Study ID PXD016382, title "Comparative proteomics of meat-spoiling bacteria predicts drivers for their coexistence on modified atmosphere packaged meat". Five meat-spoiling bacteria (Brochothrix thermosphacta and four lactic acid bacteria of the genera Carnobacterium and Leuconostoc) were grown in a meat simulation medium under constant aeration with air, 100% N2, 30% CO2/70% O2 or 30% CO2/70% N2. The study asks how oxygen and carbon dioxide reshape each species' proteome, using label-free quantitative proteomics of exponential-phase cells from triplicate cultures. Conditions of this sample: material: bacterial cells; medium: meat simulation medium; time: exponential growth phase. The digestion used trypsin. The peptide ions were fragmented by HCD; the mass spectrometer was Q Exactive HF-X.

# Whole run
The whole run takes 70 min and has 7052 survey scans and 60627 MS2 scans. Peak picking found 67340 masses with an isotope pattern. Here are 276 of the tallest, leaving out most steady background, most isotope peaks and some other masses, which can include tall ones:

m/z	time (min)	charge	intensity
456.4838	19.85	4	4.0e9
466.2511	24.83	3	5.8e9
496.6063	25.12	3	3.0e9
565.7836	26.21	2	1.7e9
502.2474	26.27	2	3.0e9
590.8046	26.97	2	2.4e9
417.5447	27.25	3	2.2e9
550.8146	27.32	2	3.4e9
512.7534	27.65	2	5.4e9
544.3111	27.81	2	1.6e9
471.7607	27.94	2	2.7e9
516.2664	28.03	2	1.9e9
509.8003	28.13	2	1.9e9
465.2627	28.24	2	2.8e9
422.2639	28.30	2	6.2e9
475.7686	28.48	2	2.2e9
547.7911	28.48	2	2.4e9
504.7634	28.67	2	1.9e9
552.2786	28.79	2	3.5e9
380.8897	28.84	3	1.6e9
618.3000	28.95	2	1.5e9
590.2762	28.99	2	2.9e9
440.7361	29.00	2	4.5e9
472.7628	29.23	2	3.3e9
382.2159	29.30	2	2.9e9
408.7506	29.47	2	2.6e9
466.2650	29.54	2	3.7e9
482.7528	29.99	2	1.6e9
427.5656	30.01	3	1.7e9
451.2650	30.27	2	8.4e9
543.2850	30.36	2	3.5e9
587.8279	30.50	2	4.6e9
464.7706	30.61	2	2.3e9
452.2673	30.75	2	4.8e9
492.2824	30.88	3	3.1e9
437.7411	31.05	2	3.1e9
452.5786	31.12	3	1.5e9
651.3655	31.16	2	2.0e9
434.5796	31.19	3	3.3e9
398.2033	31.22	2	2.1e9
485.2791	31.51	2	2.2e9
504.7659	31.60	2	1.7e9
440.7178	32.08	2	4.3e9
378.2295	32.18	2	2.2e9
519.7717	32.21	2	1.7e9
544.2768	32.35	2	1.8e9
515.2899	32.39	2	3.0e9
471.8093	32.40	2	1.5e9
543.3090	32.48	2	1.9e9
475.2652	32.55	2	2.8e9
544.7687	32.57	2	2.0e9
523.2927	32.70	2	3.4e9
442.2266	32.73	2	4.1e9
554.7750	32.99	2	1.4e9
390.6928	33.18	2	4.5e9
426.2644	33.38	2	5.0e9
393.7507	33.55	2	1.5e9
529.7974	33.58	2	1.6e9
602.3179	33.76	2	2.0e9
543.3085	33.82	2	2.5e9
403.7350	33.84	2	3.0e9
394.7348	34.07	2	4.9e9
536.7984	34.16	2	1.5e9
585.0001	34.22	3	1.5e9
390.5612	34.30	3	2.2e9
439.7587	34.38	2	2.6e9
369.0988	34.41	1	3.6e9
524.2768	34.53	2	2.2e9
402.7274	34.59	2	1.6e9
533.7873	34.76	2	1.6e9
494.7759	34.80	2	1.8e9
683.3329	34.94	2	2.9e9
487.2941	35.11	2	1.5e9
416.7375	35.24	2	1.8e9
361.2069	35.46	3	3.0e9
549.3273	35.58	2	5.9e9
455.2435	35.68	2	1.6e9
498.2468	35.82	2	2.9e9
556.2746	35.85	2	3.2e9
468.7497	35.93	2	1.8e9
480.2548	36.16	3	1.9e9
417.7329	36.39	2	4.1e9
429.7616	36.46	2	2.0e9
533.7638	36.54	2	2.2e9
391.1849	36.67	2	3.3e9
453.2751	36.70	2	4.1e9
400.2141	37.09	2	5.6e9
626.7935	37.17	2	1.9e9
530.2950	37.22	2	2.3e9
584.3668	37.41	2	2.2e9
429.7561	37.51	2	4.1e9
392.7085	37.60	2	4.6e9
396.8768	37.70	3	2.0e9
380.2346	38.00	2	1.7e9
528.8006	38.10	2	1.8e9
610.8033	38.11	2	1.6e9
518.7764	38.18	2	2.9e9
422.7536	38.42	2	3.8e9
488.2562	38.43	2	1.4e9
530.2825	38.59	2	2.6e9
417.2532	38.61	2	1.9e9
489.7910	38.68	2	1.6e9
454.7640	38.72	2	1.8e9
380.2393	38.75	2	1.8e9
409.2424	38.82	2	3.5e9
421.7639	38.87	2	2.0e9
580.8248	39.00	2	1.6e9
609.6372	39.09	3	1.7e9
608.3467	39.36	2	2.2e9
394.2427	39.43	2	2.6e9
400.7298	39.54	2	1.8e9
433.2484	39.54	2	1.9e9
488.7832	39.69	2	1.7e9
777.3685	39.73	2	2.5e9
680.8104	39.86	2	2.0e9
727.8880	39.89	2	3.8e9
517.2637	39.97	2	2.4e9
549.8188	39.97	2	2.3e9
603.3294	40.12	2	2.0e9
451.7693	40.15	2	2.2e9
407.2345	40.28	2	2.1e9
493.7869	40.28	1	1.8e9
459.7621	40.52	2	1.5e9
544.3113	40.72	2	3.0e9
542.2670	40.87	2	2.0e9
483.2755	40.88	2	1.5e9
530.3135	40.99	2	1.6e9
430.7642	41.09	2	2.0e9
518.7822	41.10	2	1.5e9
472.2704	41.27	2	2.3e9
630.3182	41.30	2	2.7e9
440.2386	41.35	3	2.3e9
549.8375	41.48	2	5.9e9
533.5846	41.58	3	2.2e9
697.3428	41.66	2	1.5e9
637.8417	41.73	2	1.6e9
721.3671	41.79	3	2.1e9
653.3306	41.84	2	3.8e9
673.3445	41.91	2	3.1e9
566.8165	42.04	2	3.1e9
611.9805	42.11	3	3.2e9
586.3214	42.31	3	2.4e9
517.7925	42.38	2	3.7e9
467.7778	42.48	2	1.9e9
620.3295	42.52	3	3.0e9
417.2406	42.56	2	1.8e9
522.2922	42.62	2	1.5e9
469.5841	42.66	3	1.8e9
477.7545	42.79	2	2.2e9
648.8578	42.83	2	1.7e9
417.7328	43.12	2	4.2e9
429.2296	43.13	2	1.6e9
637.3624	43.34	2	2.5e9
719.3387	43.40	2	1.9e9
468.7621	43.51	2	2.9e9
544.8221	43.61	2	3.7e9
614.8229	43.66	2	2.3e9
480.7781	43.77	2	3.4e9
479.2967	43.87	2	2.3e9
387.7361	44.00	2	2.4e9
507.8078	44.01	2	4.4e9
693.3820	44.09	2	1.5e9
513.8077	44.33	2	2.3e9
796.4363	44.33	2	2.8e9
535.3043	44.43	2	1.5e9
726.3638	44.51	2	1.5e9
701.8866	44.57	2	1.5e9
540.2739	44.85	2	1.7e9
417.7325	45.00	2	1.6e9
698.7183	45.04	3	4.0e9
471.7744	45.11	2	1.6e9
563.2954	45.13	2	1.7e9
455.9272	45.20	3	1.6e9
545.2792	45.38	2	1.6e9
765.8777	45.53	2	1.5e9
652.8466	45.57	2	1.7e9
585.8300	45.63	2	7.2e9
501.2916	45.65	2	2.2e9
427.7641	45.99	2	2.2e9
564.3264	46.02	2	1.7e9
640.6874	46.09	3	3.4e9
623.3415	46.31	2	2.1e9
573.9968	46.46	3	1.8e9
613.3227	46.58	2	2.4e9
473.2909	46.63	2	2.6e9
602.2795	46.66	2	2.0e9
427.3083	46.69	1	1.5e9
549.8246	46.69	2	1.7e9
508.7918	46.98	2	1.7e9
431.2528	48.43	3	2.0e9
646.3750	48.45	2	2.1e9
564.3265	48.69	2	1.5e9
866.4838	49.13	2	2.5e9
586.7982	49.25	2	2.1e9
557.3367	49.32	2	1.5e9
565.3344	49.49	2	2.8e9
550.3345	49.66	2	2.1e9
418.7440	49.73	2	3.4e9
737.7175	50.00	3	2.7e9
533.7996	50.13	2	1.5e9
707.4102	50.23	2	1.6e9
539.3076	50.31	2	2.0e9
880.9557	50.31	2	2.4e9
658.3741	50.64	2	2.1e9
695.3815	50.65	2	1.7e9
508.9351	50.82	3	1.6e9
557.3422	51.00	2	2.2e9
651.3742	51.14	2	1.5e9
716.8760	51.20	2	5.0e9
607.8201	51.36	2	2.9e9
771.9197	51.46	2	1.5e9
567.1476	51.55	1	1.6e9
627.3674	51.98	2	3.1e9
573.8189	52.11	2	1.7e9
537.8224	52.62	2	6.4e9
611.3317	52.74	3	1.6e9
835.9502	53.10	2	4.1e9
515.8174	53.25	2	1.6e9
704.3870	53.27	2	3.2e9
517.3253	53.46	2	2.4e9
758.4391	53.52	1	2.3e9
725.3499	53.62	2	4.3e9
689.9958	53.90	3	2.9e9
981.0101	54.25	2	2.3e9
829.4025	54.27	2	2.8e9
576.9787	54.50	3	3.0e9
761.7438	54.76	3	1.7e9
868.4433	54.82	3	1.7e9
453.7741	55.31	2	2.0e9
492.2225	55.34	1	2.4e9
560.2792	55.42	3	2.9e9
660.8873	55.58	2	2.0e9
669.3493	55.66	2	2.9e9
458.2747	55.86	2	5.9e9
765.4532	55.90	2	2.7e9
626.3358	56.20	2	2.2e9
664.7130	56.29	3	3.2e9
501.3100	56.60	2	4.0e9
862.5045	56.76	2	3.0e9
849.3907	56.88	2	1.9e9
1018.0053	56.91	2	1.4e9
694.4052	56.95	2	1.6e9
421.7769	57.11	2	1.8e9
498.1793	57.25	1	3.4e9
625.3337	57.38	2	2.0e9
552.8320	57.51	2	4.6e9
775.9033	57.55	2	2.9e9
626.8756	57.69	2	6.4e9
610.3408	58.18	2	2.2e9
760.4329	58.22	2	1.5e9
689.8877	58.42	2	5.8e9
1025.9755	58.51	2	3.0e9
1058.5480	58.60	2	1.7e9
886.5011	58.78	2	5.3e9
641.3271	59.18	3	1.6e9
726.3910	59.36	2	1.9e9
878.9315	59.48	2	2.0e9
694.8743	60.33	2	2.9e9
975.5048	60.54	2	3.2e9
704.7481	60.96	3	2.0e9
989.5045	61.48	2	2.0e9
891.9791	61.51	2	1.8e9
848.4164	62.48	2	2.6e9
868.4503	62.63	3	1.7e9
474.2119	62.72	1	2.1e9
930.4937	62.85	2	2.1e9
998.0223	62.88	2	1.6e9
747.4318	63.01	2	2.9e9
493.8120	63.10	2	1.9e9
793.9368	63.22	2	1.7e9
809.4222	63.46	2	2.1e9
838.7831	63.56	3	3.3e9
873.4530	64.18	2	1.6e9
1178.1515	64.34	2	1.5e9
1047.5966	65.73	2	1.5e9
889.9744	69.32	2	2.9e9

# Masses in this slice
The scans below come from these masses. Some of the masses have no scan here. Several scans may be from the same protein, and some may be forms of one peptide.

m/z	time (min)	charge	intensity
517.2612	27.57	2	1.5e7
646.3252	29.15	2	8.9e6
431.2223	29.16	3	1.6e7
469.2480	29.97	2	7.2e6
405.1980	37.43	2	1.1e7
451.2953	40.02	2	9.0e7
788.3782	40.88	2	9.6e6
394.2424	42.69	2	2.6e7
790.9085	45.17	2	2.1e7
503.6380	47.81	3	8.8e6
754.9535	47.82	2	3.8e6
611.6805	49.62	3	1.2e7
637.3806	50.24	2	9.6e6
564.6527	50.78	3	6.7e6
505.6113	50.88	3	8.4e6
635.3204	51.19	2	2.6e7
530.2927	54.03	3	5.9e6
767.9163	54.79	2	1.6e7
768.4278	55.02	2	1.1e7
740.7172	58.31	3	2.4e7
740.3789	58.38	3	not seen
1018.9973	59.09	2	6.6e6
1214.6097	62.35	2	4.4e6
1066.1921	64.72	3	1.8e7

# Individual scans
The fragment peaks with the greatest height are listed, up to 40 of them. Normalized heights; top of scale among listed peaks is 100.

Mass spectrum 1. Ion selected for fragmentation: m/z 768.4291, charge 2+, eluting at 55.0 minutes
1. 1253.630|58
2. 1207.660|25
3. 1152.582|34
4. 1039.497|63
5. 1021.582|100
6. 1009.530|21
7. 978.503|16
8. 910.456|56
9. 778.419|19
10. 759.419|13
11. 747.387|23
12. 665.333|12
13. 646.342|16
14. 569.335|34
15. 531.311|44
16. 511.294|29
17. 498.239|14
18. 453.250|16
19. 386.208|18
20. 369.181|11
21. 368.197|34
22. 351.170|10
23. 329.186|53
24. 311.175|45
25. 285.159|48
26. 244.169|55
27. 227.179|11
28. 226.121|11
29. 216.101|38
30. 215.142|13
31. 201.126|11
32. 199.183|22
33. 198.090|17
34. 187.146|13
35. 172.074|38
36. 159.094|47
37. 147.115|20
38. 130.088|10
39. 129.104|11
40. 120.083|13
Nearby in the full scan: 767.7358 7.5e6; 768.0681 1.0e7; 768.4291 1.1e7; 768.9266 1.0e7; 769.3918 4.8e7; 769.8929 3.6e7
Plausible peptides:
#1 QSIWPQNLPDIPK: high
Ions assigned:
1021.58	y9
244.17	y2
329.19	b3
159.09	W immonium
311.18	b3-H2O
216.10	b2
569.34	y5
511.29	y9(2+)
1207.66	y10
147.12	y1
198.09	b2-H2O
453.25	int PQNL
498.24	b4-NH3
759.42	precursor-H2O(2+)
665.33	int PQNLPD
226.12	int PQ
201.13	int SI
129.10	y1-H2O
130.09	y1-NH3

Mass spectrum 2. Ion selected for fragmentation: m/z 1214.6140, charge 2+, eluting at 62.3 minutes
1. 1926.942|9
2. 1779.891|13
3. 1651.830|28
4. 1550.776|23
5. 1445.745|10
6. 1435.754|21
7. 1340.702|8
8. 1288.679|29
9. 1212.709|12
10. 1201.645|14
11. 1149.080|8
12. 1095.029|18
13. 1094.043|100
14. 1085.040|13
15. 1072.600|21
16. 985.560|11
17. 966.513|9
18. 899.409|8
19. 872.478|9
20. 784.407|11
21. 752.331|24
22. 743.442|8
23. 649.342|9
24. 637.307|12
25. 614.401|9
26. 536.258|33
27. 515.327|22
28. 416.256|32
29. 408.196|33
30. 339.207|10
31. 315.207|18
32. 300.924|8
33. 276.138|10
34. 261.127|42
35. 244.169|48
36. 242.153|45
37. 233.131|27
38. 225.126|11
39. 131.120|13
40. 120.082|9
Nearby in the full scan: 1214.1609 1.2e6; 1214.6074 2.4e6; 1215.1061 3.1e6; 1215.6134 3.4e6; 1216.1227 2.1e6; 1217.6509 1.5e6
Plausible peptides:
#1 IQPYFQTDFSESLEEVVTAPK: very high
Ions assigned:
1094.04	y19(2+)
244.17	y2
242.15	b2
261.13	int PY
408.20	int PYF
536.26	int QPYF
416.26	y4
1288.68	y12
1651.83	y15
233.13	int PY-CO
752.33	int PYFQTD
1550.78	y14
515.33	y5
1435.75	y13
1072.60	y10
315.21	y3
1201.65	y11
1085.04	y19-H2O(2+)
1779.89	y16
637.31	int PYFQT
225.13	b2-NH3
985.56	y9
276.14	int FQ
339.21	b3
614.40	y6
1926.94	y17
120.08	F immonium
649.34	b5
872.48	y8
743.44	y7

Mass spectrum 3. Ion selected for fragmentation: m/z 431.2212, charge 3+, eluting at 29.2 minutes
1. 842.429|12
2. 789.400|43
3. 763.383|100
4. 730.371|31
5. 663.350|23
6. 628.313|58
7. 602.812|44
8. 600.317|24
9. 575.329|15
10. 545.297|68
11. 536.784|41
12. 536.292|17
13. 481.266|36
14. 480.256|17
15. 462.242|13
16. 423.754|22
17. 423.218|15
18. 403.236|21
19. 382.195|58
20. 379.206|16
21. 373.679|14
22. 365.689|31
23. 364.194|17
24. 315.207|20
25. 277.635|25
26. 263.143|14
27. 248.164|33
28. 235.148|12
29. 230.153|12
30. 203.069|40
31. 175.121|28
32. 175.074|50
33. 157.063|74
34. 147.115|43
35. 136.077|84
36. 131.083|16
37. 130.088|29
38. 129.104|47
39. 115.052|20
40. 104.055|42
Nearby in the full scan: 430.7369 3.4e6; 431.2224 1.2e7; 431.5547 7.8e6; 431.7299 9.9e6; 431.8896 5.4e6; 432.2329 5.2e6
Plausible peptides:
#1 SDQDRPLTMTK: very high
Ions assigned:
545.30	y9(2+)
175.07	a2
129.10	y1-H2O
602.81	y10(2+)
147.12	y1
104.06	M immonium
536.78	y9-NH3(2+)
203.07	b2
481.27	y8(2+)
248.16	y2
130.09	y1-NH3
423.75	y7(2+)
480.26	y4
536.29	y9-H2O(2+)
379.21	y3
575.33	y5-H2O
462.24	y4-H2O
230.15	y2-H2O

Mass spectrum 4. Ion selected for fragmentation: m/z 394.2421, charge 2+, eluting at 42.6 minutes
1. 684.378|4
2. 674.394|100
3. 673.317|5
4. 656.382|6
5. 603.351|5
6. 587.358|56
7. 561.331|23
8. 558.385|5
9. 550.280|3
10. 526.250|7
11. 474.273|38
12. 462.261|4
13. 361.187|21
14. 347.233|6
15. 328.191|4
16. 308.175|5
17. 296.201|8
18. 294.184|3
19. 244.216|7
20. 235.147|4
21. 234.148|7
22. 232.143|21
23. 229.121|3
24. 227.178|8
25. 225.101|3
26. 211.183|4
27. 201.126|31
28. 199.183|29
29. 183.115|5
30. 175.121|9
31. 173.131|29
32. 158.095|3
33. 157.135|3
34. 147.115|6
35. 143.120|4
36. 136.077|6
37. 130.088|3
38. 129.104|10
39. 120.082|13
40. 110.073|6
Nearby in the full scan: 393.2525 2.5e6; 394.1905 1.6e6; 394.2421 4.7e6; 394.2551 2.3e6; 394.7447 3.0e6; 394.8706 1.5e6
Plausible peptides:
#1 ISLLEGR: very high
Ions assigned:
674.39	y6
587.36	y5
474.27	y4
201.13	b2
173.13	a2
199.18	int LL-CO
361.19	y3
232.14	y2
175.12	y1
227.18	int LL
296.20	b3-H2O
656.38	y6-H2O
183.12	b2-H2O
158.10	y1-NH3
294.18	y5(2+)

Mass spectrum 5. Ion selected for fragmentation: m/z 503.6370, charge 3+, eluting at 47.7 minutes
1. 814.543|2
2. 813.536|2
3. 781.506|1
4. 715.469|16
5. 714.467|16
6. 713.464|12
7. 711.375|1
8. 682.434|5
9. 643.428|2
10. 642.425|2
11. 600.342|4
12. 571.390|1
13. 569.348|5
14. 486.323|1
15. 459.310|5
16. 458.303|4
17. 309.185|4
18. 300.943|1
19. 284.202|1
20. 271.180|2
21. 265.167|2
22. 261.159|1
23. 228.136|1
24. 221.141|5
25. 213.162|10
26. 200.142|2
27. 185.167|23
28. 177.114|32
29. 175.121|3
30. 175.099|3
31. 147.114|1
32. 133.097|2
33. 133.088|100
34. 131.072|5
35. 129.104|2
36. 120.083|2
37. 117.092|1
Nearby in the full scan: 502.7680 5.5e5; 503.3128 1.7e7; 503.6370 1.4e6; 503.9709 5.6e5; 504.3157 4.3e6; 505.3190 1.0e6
Plausible peptides:
#1 RLDALIVQPELNK: high
Ions assigned:
569.35	b5
682.43	b6
600.34	y5
129.10	y1-H2O
147.11	y1
261.16	y2
711.38	y6-NH3
781.51	b7

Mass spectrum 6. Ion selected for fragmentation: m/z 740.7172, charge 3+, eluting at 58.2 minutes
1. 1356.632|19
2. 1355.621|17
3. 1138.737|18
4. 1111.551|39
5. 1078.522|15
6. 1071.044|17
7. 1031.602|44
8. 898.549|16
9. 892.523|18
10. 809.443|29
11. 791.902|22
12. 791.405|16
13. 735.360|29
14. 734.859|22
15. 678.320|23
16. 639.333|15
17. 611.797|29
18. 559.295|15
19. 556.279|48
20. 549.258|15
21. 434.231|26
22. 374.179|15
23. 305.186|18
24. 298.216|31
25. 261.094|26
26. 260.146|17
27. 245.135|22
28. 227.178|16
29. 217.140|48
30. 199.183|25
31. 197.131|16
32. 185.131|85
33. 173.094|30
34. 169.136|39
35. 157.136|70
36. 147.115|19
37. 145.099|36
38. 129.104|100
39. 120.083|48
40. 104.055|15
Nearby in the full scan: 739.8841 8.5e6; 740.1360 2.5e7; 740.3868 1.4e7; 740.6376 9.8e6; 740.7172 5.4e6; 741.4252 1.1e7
Plausible peptides:
#1 LMNNEPVQYILGHAPFYGR isolated at M+1: very low
Ions assigned:
217.14	a2
120.08	F immonium
809.44	y14(2+)
245.14	b2
104.06	M immonium
639.33	y5

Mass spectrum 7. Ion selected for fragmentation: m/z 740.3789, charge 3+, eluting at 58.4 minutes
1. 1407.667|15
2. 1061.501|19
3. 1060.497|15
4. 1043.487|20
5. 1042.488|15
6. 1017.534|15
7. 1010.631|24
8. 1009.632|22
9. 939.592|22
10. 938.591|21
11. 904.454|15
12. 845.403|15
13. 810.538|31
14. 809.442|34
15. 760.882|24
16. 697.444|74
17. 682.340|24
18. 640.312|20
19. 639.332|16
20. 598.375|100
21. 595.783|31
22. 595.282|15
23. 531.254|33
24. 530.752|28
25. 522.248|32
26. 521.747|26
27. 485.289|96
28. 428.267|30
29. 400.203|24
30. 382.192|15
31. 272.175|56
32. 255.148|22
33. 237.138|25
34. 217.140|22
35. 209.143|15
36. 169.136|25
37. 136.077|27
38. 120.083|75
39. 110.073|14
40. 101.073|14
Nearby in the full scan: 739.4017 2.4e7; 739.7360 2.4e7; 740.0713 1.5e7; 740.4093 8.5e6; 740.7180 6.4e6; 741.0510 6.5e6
Plausible peptides:
#1 LMNNEPVQYILGHAPFYGR: low
Ions assigned:
120.08	F immonium
809.44	y14(2+)
136.08	Y immonium
217.14	a2
639.33	y5
904.45	y8
1017.53	y9
110.07	H immonium

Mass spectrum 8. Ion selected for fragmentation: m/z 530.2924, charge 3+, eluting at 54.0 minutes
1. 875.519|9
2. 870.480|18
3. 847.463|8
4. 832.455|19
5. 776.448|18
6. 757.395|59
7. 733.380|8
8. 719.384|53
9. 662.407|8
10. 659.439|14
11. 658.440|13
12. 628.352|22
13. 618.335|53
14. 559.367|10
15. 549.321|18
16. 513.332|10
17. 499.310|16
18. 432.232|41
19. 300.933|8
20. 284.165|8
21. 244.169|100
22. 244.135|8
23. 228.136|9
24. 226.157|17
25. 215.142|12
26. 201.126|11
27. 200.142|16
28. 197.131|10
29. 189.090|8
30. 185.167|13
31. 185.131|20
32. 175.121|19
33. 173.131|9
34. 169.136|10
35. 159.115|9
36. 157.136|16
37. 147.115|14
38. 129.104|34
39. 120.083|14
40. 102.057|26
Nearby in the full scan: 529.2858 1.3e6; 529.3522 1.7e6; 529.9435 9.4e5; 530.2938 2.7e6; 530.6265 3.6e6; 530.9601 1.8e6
Plausible peptides:
#1 KWAIEELTSVGMPK: very high
Ions assigned:
244.17	y2
757.40	b6
719.38	y7
618.34	y6
432.23	y4
129.10	y1-H2O
102.06	E immonium
628.35	b5
870.48	b7
226.16	y2-H2O
499.31	b4
147.12	y1
215.14	int LT
197.13	int LT-H2O
189.09	int TS
Another precursor seems to contribute: LAVNIFINR (2+, m/z 530.33): y1 175.12, b2 185.13, y4 549.32, y5 662.41, y6 776.45, y7 875.52

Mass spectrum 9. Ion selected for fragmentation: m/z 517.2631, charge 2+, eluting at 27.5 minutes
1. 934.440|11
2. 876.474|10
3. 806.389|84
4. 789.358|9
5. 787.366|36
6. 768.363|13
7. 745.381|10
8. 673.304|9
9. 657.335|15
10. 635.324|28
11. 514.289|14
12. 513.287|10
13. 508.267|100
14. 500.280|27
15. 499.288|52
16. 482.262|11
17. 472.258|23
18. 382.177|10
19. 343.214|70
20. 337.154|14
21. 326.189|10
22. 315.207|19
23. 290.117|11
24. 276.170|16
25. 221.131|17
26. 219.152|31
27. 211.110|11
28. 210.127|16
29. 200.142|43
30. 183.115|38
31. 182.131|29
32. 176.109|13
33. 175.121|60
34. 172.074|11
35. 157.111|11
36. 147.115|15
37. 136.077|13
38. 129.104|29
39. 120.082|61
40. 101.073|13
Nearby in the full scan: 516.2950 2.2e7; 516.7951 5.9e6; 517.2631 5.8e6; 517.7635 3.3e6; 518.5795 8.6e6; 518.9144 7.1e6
Plausible peptides:
#1 QVGNYEPAR: very high
Ions assigned:
806.39	y7
343.21	y3
175.12	y1
200.14	a2
635.32	y5
472.26	y4
210.13	b2-H2O
136.08	Y immonium
101.07	a1
157.11	y1-H2O
211.11	b2-NH3
326.19	y3-NH3
382.18	b4-NH3
789.36	y7-NH3
673.30	b6-H2O

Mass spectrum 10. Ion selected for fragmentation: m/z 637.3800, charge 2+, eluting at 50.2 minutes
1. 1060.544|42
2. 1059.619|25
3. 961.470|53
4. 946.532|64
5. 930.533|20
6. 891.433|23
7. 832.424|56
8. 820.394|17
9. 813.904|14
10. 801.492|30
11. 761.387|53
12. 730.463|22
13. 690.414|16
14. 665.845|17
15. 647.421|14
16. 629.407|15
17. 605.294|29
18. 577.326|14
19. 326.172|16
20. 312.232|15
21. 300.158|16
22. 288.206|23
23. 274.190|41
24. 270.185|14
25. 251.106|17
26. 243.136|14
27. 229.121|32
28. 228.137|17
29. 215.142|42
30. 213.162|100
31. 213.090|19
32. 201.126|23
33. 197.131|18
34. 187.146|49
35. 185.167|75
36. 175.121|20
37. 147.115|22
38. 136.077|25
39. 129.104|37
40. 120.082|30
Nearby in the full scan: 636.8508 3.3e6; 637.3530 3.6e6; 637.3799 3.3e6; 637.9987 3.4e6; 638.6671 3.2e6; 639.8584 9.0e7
Plausible peptides:
#1 LTIGAQLSETIK: high
Ions assigned:
946.53	y9
187.15	a2
215.14	b2
129.10	y1-H2O
1059.62	y10
147.12	y1
197.13	b2-H2O
690.41	y6
577.33	y5
Another precursor seems to contribute: VLVEAGVSEDVR (2+, m/z 636.86): y1 175.12, b2 213.16, y2 274.19, b3 312.23, y5 605.29, y7 761.39, y8 832.42, y9 961.47, y10 1060.54

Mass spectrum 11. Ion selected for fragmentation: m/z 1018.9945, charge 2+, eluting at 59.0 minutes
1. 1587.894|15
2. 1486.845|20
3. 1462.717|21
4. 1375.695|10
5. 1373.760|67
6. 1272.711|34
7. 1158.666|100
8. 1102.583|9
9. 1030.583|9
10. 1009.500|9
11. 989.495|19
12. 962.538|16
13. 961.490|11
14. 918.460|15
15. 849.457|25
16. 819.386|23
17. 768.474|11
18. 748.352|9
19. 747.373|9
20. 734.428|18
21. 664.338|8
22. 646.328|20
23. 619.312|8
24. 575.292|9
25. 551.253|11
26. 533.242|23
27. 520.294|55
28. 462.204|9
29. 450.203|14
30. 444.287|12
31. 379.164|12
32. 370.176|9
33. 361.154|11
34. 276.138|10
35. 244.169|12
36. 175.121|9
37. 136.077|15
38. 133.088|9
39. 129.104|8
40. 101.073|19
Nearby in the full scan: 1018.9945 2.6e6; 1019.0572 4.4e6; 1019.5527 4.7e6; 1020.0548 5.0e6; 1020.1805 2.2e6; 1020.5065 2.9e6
Plausible peptides:
#1 GFAADISSDALAVAEMNAQR: high
Ions assigned:
819.39	y7
1462.72	y14
989.50	y9
101.07	Q immonium
918.46	y8
276.14	b3
1375.70	y13
748.35	y6
575.29	b6
1102.58	y10
462.20	b5
175.12	y1
619.31	y5
Another precursor seems to contribute: YSQATITNPVIDTLPFTR (2+, m/z 1019.05): b3 379.16, b4 450.20, y4 520.29, b5 551.25, b6 664.34, y6 734.43, y7 849.46, y8 962.54, y10 1158.67, y11 1272.71, y12 1373.76, y13 1486.85, y14 1587.89

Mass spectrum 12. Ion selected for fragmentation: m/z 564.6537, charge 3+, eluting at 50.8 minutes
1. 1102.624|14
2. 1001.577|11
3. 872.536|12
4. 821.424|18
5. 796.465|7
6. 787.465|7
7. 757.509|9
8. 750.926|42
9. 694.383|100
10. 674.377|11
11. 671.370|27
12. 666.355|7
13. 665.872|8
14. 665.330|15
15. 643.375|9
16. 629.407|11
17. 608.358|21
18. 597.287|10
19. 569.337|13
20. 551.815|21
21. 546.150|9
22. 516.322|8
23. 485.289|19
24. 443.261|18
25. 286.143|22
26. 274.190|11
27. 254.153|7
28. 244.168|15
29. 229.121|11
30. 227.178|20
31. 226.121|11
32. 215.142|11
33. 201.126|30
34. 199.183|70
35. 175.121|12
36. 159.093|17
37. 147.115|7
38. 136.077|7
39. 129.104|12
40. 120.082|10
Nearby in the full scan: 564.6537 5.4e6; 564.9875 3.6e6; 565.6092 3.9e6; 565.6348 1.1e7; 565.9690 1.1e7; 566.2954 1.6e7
Relative to scan 1, the neutral mass is about 156.10 Da heavier. Recurring here: scan 1's y1, y2 and y5. Moved by the same mass: scan 1's b3 to 485.29 (b4 here).
Plausible peptides:
#1 RQSIWPQNLPDIPK: high
Ions assigned:
671.37	b5
485.29	b4
159.09	W immonium
244.17	y2
569.34	y5
129.10	y1-H2O
643.38	a5
796.47	y7
147.12	y1

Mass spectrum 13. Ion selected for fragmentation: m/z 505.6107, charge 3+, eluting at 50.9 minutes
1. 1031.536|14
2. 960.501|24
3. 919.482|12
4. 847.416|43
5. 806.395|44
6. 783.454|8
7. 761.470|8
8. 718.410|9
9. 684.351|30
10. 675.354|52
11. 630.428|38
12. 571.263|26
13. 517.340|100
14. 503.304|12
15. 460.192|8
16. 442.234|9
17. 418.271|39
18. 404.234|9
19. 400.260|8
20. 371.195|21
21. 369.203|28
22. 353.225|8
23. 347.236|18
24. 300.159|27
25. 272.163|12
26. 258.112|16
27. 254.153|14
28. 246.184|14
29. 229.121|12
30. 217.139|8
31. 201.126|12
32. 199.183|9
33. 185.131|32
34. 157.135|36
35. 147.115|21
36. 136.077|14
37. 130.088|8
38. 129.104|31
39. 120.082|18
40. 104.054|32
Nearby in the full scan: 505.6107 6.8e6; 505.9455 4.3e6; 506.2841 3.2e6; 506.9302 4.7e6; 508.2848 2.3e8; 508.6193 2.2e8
Plausible peptides:
#1 IAADLALYLSDHGR: very high
Ions assigned:
847.42	y7
157.14	a2
185.13	b2
684.35	y6
369.20	y3
300.16	int ADL
571.26	y5
960.50	y8
371.20	b4
258.11	int AAD
136.08	Y immonium
1031.54	y9

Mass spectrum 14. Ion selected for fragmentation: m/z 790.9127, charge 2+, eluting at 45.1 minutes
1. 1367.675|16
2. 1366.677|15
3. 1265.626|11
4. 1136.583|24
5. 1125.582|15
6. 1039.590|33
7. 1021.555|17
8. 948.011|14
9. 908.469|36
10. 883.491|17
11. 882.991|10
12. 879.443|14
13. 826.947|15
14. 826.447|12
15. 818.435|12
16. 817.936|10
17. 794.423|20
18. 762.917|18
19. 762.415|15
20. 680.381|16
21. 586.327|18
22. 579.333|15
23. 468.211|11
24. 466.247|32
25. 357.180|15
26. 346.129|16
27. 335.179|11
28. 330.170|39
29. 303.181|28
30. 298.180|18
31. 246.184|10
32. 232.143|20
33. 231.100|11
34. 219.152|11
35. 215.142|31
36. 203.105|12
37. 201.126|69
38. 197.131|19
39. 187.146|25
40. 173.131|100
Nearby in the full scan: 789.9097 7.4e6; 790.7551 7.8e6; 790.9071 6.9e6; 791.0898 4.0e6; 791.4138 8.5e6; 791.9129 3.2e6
Plausible peptides:
#1 ITTEDLNNTLYAGR: very high
Ions assigned:
908.47	y8
466.25	y4
215.14	b2
303.18	y3
187.15	a2
1136.58	y10
794.42	y7
232.14	y2
197.13	b2-H2O
298.18	b3-H2O
1021.56	y9
346.13	int TED
1367.68	y12 M+1
680.38	y6
1366.68	y12
579.33	y5
1265.63	y11

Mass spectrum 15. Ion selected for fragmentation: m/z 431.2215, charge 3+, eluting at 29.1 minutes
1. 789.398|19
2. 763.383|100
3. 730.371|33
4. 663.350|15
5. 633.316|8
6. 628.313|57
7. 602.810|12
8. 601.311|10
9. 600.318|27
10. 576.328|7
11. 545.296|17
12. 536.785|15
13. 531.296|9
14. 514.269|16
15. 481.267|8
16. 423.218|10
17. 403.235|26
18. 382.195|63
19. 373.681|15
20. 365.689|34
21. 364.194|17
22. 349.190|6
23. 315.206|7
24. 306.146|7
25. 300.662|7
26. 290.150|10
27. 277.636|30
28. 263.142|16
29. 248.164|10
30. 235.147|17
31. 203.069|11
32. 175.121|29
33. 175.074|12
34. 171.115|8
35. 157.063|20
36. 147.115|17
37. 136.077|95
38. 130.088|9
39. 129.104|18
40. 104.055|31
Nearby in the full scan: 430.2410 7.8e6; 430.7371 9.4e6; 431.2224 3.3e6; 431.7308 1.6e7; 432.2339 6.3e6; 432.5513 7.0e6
Same precursor as scan 3 and at about the same time. Recurring here: that scan's b2, y1, y2, y8(2+), y9(2+) and y10(2+).
Plausible peptides:
#1 SDQDRPLTMTK: very high
Ions assigned:
104.06	M immonium
129.10	y1-H2O
545.30	y9(2+)
147.12	y1
536.79	y9-NH3(2+)
175.07	a2
602.81	y10(2+)
203.07	b2
248.16	y2
130.09	y1-NH3
481.27	y8(2+)

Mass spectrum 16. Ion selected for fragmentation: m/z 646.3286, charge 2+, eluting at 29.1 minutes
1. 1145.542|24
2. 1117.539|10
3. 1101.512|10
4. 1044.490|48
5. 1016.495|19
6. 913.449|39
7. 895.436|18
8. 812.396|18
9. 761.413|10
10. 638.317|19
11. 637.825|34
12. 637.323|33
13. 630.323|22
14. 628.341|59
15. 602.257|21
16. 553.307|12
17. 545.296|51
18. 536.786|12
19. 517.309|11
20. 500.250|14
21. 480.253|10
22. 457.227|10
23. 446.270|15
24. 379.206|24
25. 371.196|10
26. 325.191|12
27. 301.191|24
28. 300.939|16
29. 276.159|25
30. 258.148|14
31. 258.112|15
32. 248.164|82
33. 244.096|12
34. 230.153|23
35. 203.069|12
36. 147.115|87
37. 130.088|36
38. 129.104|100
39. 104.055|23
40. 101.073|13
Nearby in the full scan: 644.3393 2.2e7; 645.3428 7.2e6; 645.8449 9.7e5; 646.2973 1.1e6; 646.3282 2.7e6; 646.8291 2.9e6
The same neutral mass as scan 15, at another charge and at about the same time. The peaks in common include scan 15's b2, y1, y2 and y9(2+).
Plausible peptides:
#1 SDQDRPLTMTK: very high
Ions assigned:
129.10	y1-H2O
147.12	y1
248.16	y2
545.30	y9(2+)
1044.49	b9
913.45	b8
130.09	y1-NH3
637.83	precursor-H2O(2+) M+1
637.32	precursor-H2O(2+)
1145.54	b10
379.21	y3
104.06	M immonium
230.15	y2-H2O
602.26	b5
1016.50	a9
812.40	b7
895.44	b8-H2O
101.07	Q immonium
203.07	b2
244.10	int DQ
536.79	y9-NH3(2+)
480.25	y4
457.23	b8(2+)
1117.54	a10

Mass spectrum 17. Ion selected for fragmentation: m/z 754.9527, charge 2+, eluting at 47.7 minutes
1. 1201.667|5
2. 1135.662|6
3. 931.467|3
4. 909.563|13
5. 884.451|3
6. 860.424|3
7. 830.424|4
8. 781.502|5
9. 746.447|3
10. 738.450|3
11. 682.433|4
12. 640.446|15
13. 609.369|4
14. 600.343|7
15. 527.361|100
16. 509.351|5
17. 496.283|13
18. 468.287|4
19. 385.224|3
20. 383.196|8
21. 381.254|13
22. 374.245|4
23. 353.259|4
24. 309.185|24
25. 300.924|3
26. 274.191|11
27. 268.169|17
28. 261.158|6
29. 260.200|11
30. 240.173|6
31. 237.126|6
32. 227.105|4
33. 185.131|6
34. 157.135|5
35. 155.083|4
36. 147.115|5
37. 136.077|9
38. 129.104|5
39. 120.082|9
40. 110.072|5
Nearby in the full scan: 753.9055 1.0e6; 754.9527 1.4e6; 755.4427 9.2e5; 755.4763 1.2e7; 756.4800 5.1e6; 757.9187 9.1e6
The same neutral mass as scan 5, in a different charge state and at about the same time. Recurring here: scan 5's b6, b7, y1, y2 and y5.
Plausible peptides:
#1 RLDALIVQPELNK: high
Ions assigned:
909.56	b8
600.34	y5
261.16	y2
1135.66	b10
781.50	b7
129.10	y1-H2O
147.12	y1
682.43	b6
374.25	y3
385.22	b3

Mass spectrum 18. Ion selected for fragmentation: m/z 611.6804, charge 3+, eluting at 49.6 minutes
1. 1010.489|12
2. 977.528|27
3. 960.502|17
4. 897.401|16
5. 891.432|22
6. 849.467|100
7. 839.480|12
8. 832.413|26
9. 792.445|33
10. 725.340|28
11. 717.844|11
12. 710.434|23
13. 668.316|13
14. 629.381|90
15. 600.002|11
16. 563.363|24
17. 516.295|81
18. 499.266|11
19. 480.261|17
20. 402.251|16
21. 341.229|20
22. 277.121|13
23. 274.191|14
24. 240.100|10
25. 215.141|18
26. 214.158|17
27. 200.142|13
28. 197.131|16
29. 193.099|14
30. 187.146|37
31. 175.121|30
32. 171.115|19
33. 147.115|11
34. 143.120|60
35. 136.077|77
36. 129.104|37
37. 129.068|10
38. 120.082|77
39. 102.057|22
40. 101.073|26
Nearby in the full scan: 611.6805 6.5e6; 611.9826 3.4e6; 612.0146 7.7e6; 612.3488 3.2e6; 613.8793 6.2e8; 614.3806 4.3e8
Plausible peptides:
#1 QLKPLFEQGYLNQVR: very high
Ions assigned:
849.47	y7
629.38	y5
516.30	y4
120.08	F immonium
136.08	Y immonium
792.45	y6
175.12	y1
977.53	y8
101.07	a1
563.36	b5-NH3
710.43	b6-NH3
102.06	E immonium
960.50	y8-NH3
214.16	a2
402.25	y3
274.19	y2
277.12	int FE
839.48	b7-NH3
499.27	y4-NH3

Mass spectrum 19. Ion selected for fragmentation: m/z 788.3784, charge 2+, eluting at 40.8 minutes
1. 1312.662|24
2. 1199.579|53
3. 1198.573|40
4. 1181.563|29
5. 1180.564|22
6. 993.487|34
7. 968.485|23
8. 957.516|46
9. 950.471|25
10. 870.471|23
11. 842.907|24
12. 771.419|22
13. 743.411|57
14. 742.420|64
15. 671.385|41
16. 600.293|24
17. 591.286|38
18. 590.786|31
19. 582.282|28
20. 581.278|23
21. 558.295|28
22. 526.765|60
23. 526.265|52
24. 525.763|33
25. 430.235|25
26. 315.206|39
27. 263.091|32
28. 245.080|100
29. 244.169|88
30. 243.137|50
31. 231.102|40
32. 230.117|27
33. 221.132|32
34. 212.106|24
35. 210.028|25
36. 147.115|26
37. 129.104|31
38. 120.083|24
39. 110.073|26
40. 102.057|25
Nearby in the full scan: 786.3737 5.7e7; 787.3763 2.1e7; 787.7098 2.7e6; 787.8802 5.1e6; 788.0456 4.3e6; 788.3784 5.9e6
Plausible peptides: no peptide assigned

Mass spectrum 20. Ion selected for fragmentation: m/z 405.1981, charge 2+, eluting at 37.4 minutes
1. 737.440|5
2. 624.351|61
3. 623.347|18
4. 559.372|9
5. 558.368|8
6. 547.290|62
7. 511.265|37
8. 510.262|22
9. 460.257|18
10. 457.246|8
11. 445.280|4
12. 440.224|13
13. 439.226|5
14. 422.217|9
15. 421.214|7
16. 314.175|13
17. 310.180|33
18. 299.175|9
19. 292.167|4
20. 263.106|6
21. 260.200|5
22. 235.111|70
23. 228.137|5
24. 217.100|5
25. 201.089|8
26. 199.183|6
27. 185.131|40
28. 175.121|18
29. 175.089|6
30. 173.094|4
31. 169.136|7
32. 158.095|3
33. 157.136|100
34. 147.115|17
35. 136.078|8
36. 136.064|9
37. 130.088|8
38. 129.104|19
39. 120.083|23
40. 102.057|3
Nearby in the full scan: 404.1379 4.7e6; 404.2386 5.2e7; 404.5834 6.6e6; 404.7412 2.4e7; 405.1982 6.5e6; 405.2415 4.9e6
Plausible peptides:
#1 DFSGLDR: high
Ions assigned:
235.11	a2
547.29	y5
120.08	F immonium
175.12	y1
460.26	y4
263.11	b2
158.10	y1-NH3

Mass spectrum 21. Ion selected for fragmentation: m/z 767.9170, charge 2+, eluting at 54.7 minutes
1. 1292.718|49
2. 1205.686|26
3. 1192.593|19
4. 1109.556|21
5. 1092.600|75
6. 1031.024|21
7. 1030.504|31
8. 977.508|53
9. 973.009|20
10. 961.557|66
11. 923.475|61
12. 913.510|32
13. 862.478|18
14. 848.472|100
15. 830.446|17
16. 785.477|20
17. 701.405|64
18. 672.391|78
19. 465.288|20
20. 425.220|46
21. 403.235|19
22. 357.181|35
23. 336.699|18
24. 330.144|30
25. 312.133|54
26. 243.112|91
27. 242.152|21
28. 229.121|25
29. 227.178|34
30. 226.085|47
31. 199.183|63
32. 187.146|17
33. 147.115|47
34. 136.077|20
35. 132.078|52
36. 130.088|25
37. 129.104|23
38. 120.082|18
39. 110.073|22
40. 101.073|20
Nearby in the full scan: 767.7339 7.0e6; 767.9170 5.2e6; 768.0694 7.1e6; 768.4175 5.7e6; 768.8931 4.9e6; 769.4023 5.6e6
Plausible peptides:
#1 NQSLMIFGLQQGAK: very high
Ions assigned:
848.47	y8
243.11	b2
1092.60	y10
961.56	y9
701.41	y7
312.13	b3-H2O
1292.72	y12
147.12	y1
226.09	b2-NH3
425.22	b4-H2O
330.14	b3
1205.69	y11
130.09	y1-NH3
129.10	y1-H2O
242.15	int LQ
101.07	Q immonium
403.24	y4
120.08	F immonium

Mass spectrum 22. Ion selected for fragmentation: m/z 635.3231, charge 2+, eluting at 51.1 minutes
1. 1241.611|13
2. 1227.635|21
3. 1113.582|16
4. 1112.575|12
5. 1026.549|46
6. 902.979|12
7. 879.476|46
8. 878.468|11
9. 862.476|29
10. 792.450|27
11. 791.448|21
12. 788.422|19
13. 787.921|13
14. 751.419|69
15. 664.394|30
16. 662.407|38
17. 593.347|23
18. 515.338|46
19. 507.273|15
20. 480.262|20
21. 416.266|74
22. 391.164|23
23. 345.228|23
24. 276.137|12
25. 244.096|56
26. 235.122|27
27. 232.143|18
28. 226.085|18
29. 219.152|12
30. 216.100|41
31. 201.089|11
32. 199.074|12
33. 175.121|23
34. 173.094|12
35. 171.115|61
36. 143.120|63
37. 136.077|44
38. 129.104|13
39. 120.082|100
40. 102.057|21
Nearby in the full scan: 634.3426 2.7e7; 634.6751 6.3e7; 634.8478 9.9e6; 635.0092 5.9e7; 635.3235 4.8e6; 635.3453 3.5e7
Plausible peptides:
#1 NEFQSALSFAR: very high
Ions assigned:
120.08	F immonium
751.42	y7
244.10	b2
879.48	y8
1026.55	y9
216.10	a2
391.16	b3
593.35	y5
175.12	y1
102.06	E immonium
480.26	y4
226.09	b2-H2O
Another precursor seems to contribute: VAASPHLNSYAEFVALGR (3+, m/z 634.68): b2 171.12, y2 232.14, y3 345.23, y4 416.27, y5 515.34, y6 662.41, y7 791.45

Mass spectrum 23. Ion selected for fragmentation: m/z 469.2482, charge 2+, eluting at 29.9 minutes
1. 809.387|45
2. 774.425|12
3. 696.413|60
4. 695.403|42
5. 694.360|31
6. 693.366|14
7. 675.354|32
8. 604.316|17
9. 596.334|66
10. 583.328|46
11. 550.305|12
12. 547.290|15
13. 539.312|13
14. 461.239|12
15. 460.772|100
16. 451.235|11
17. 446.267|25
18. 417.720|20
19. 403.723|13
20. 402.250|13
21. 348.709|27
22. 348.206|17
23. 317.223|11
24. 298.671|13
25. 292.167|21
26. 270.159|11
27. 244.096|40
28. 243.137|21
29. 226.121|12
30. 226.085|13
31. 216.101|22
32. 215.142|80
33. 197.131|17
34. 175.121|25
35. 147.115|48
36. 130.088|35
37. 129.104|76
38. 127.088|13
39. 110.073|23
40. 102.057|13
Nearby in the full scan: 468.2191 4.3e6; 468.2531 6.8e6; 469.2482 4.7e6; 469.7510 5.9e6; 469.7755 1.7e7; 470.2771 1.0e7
Plausible peptides:
#1 KDFSGLDR: high
Ions assigned:
809.39	y7
694.36	y6
175.12	y1
547.29	y5
226.12	b2-H2O

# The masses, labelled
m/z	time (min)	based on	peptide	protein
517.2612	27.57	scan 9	QVGNYEPAR	prmC
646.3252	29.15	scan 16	SDQDRPLTMTK	Winged helix-turn-helix transcriptional regulator (A0AB35G182)
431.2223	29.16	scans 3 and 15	SDQDRPLTMTK	Winged helix-turn-helix transcriptional regulator (A0AB35G182)
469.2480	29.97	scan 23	KDFSGLDR	prmC
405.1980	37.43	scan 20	DFSGLDR	prmC
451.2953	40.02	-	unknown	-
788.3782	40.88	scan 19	unknown	-
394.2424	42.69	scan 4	ISLLEGR	prmC
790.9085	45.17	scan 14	ITTEDLNNTLYAGR	Glutamate--cysteine ligase (A0AB35FZD6)
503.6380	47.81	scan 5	RLDALIVQPELNK	Winged helix-turn-helix transcriptional regulator (A0AB35G182)
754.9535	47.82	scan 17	RLDALIVQPELNK	Winged helix-turn-helix transcriptional regulator (A0AB35G182)
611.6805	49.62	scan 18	QLKPLFEQGYLNQVR	Winged helix-turn-helix transcriptional regulator (A0AB35G182)
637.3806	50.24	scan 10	LTIGAQLSETIK	Glutamate--cysteine ligase (A0AB35FZD6)
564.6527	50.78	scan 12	RQSIWPQNLPDIPK	Glutamate--cysteine ligase (A0AB35FZD6)
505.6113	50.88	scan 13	IAADLALYLSDHGR	prmC
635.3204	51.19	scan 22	NEFQSALSFAR	Glutamate--cysteine ligase (A0AB35FZD6)
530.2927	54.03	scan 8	KWAIEELTSVGMPK	prmC
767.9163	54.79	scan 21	NQSLMIFGLQQGAK	Glutamate--cysteine ligase (A0AB35FZD6)
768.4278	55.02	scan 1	QSIWPQNLPDIPK	Glutamate--cysteine ligase (A0AB35FZD6)
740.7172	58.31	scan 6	LMNNEPVQYILGHAPFYGR isolated at M+1 (only a guess)	prmC, if the peptide is right
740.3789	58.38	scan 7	LMNNEPVQYILGHAPFYGR (uncertain)	prmC, if the peptide is right
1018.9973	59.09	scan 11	GFAADISSDALAVAEMNAQR	prmC
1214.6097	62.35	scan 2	IQPYFQTDFSESLEEVVTAPK	Glutamate--cysteine ligase (A0AB35FZD6)
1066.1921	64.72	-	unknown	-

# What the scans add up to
- Scans 1, 2, 10, 12, 14, 21 and 22: 7 peptides of Glutamate--cysteine ligase (KII88_04925, A0AB35FZD6). These scans cover residues 8-21, 52-72, 375-385, 393-418 and 424-437 of its 483 residues.
- Scans 3, 5, 15, 16, 17 and 18: 3 peptides of Winged helix-turn-helix transcriptional regulator (KII88_09475, A0AB35G182). These scans cover residues 48-58, 73-87 and 139-151 of its 154 residues.
- Scans 4, 8, 9, 11, 13, 20 and 23: 7 peptides of Release factor glutamine methyltransferase (prmC, A0AB35G0Z1). These scans cover residues 14-22, 51-71, 193-212, 278-291 and 321-328 of its 335 residues. Scans 6 and 7 may belong here too.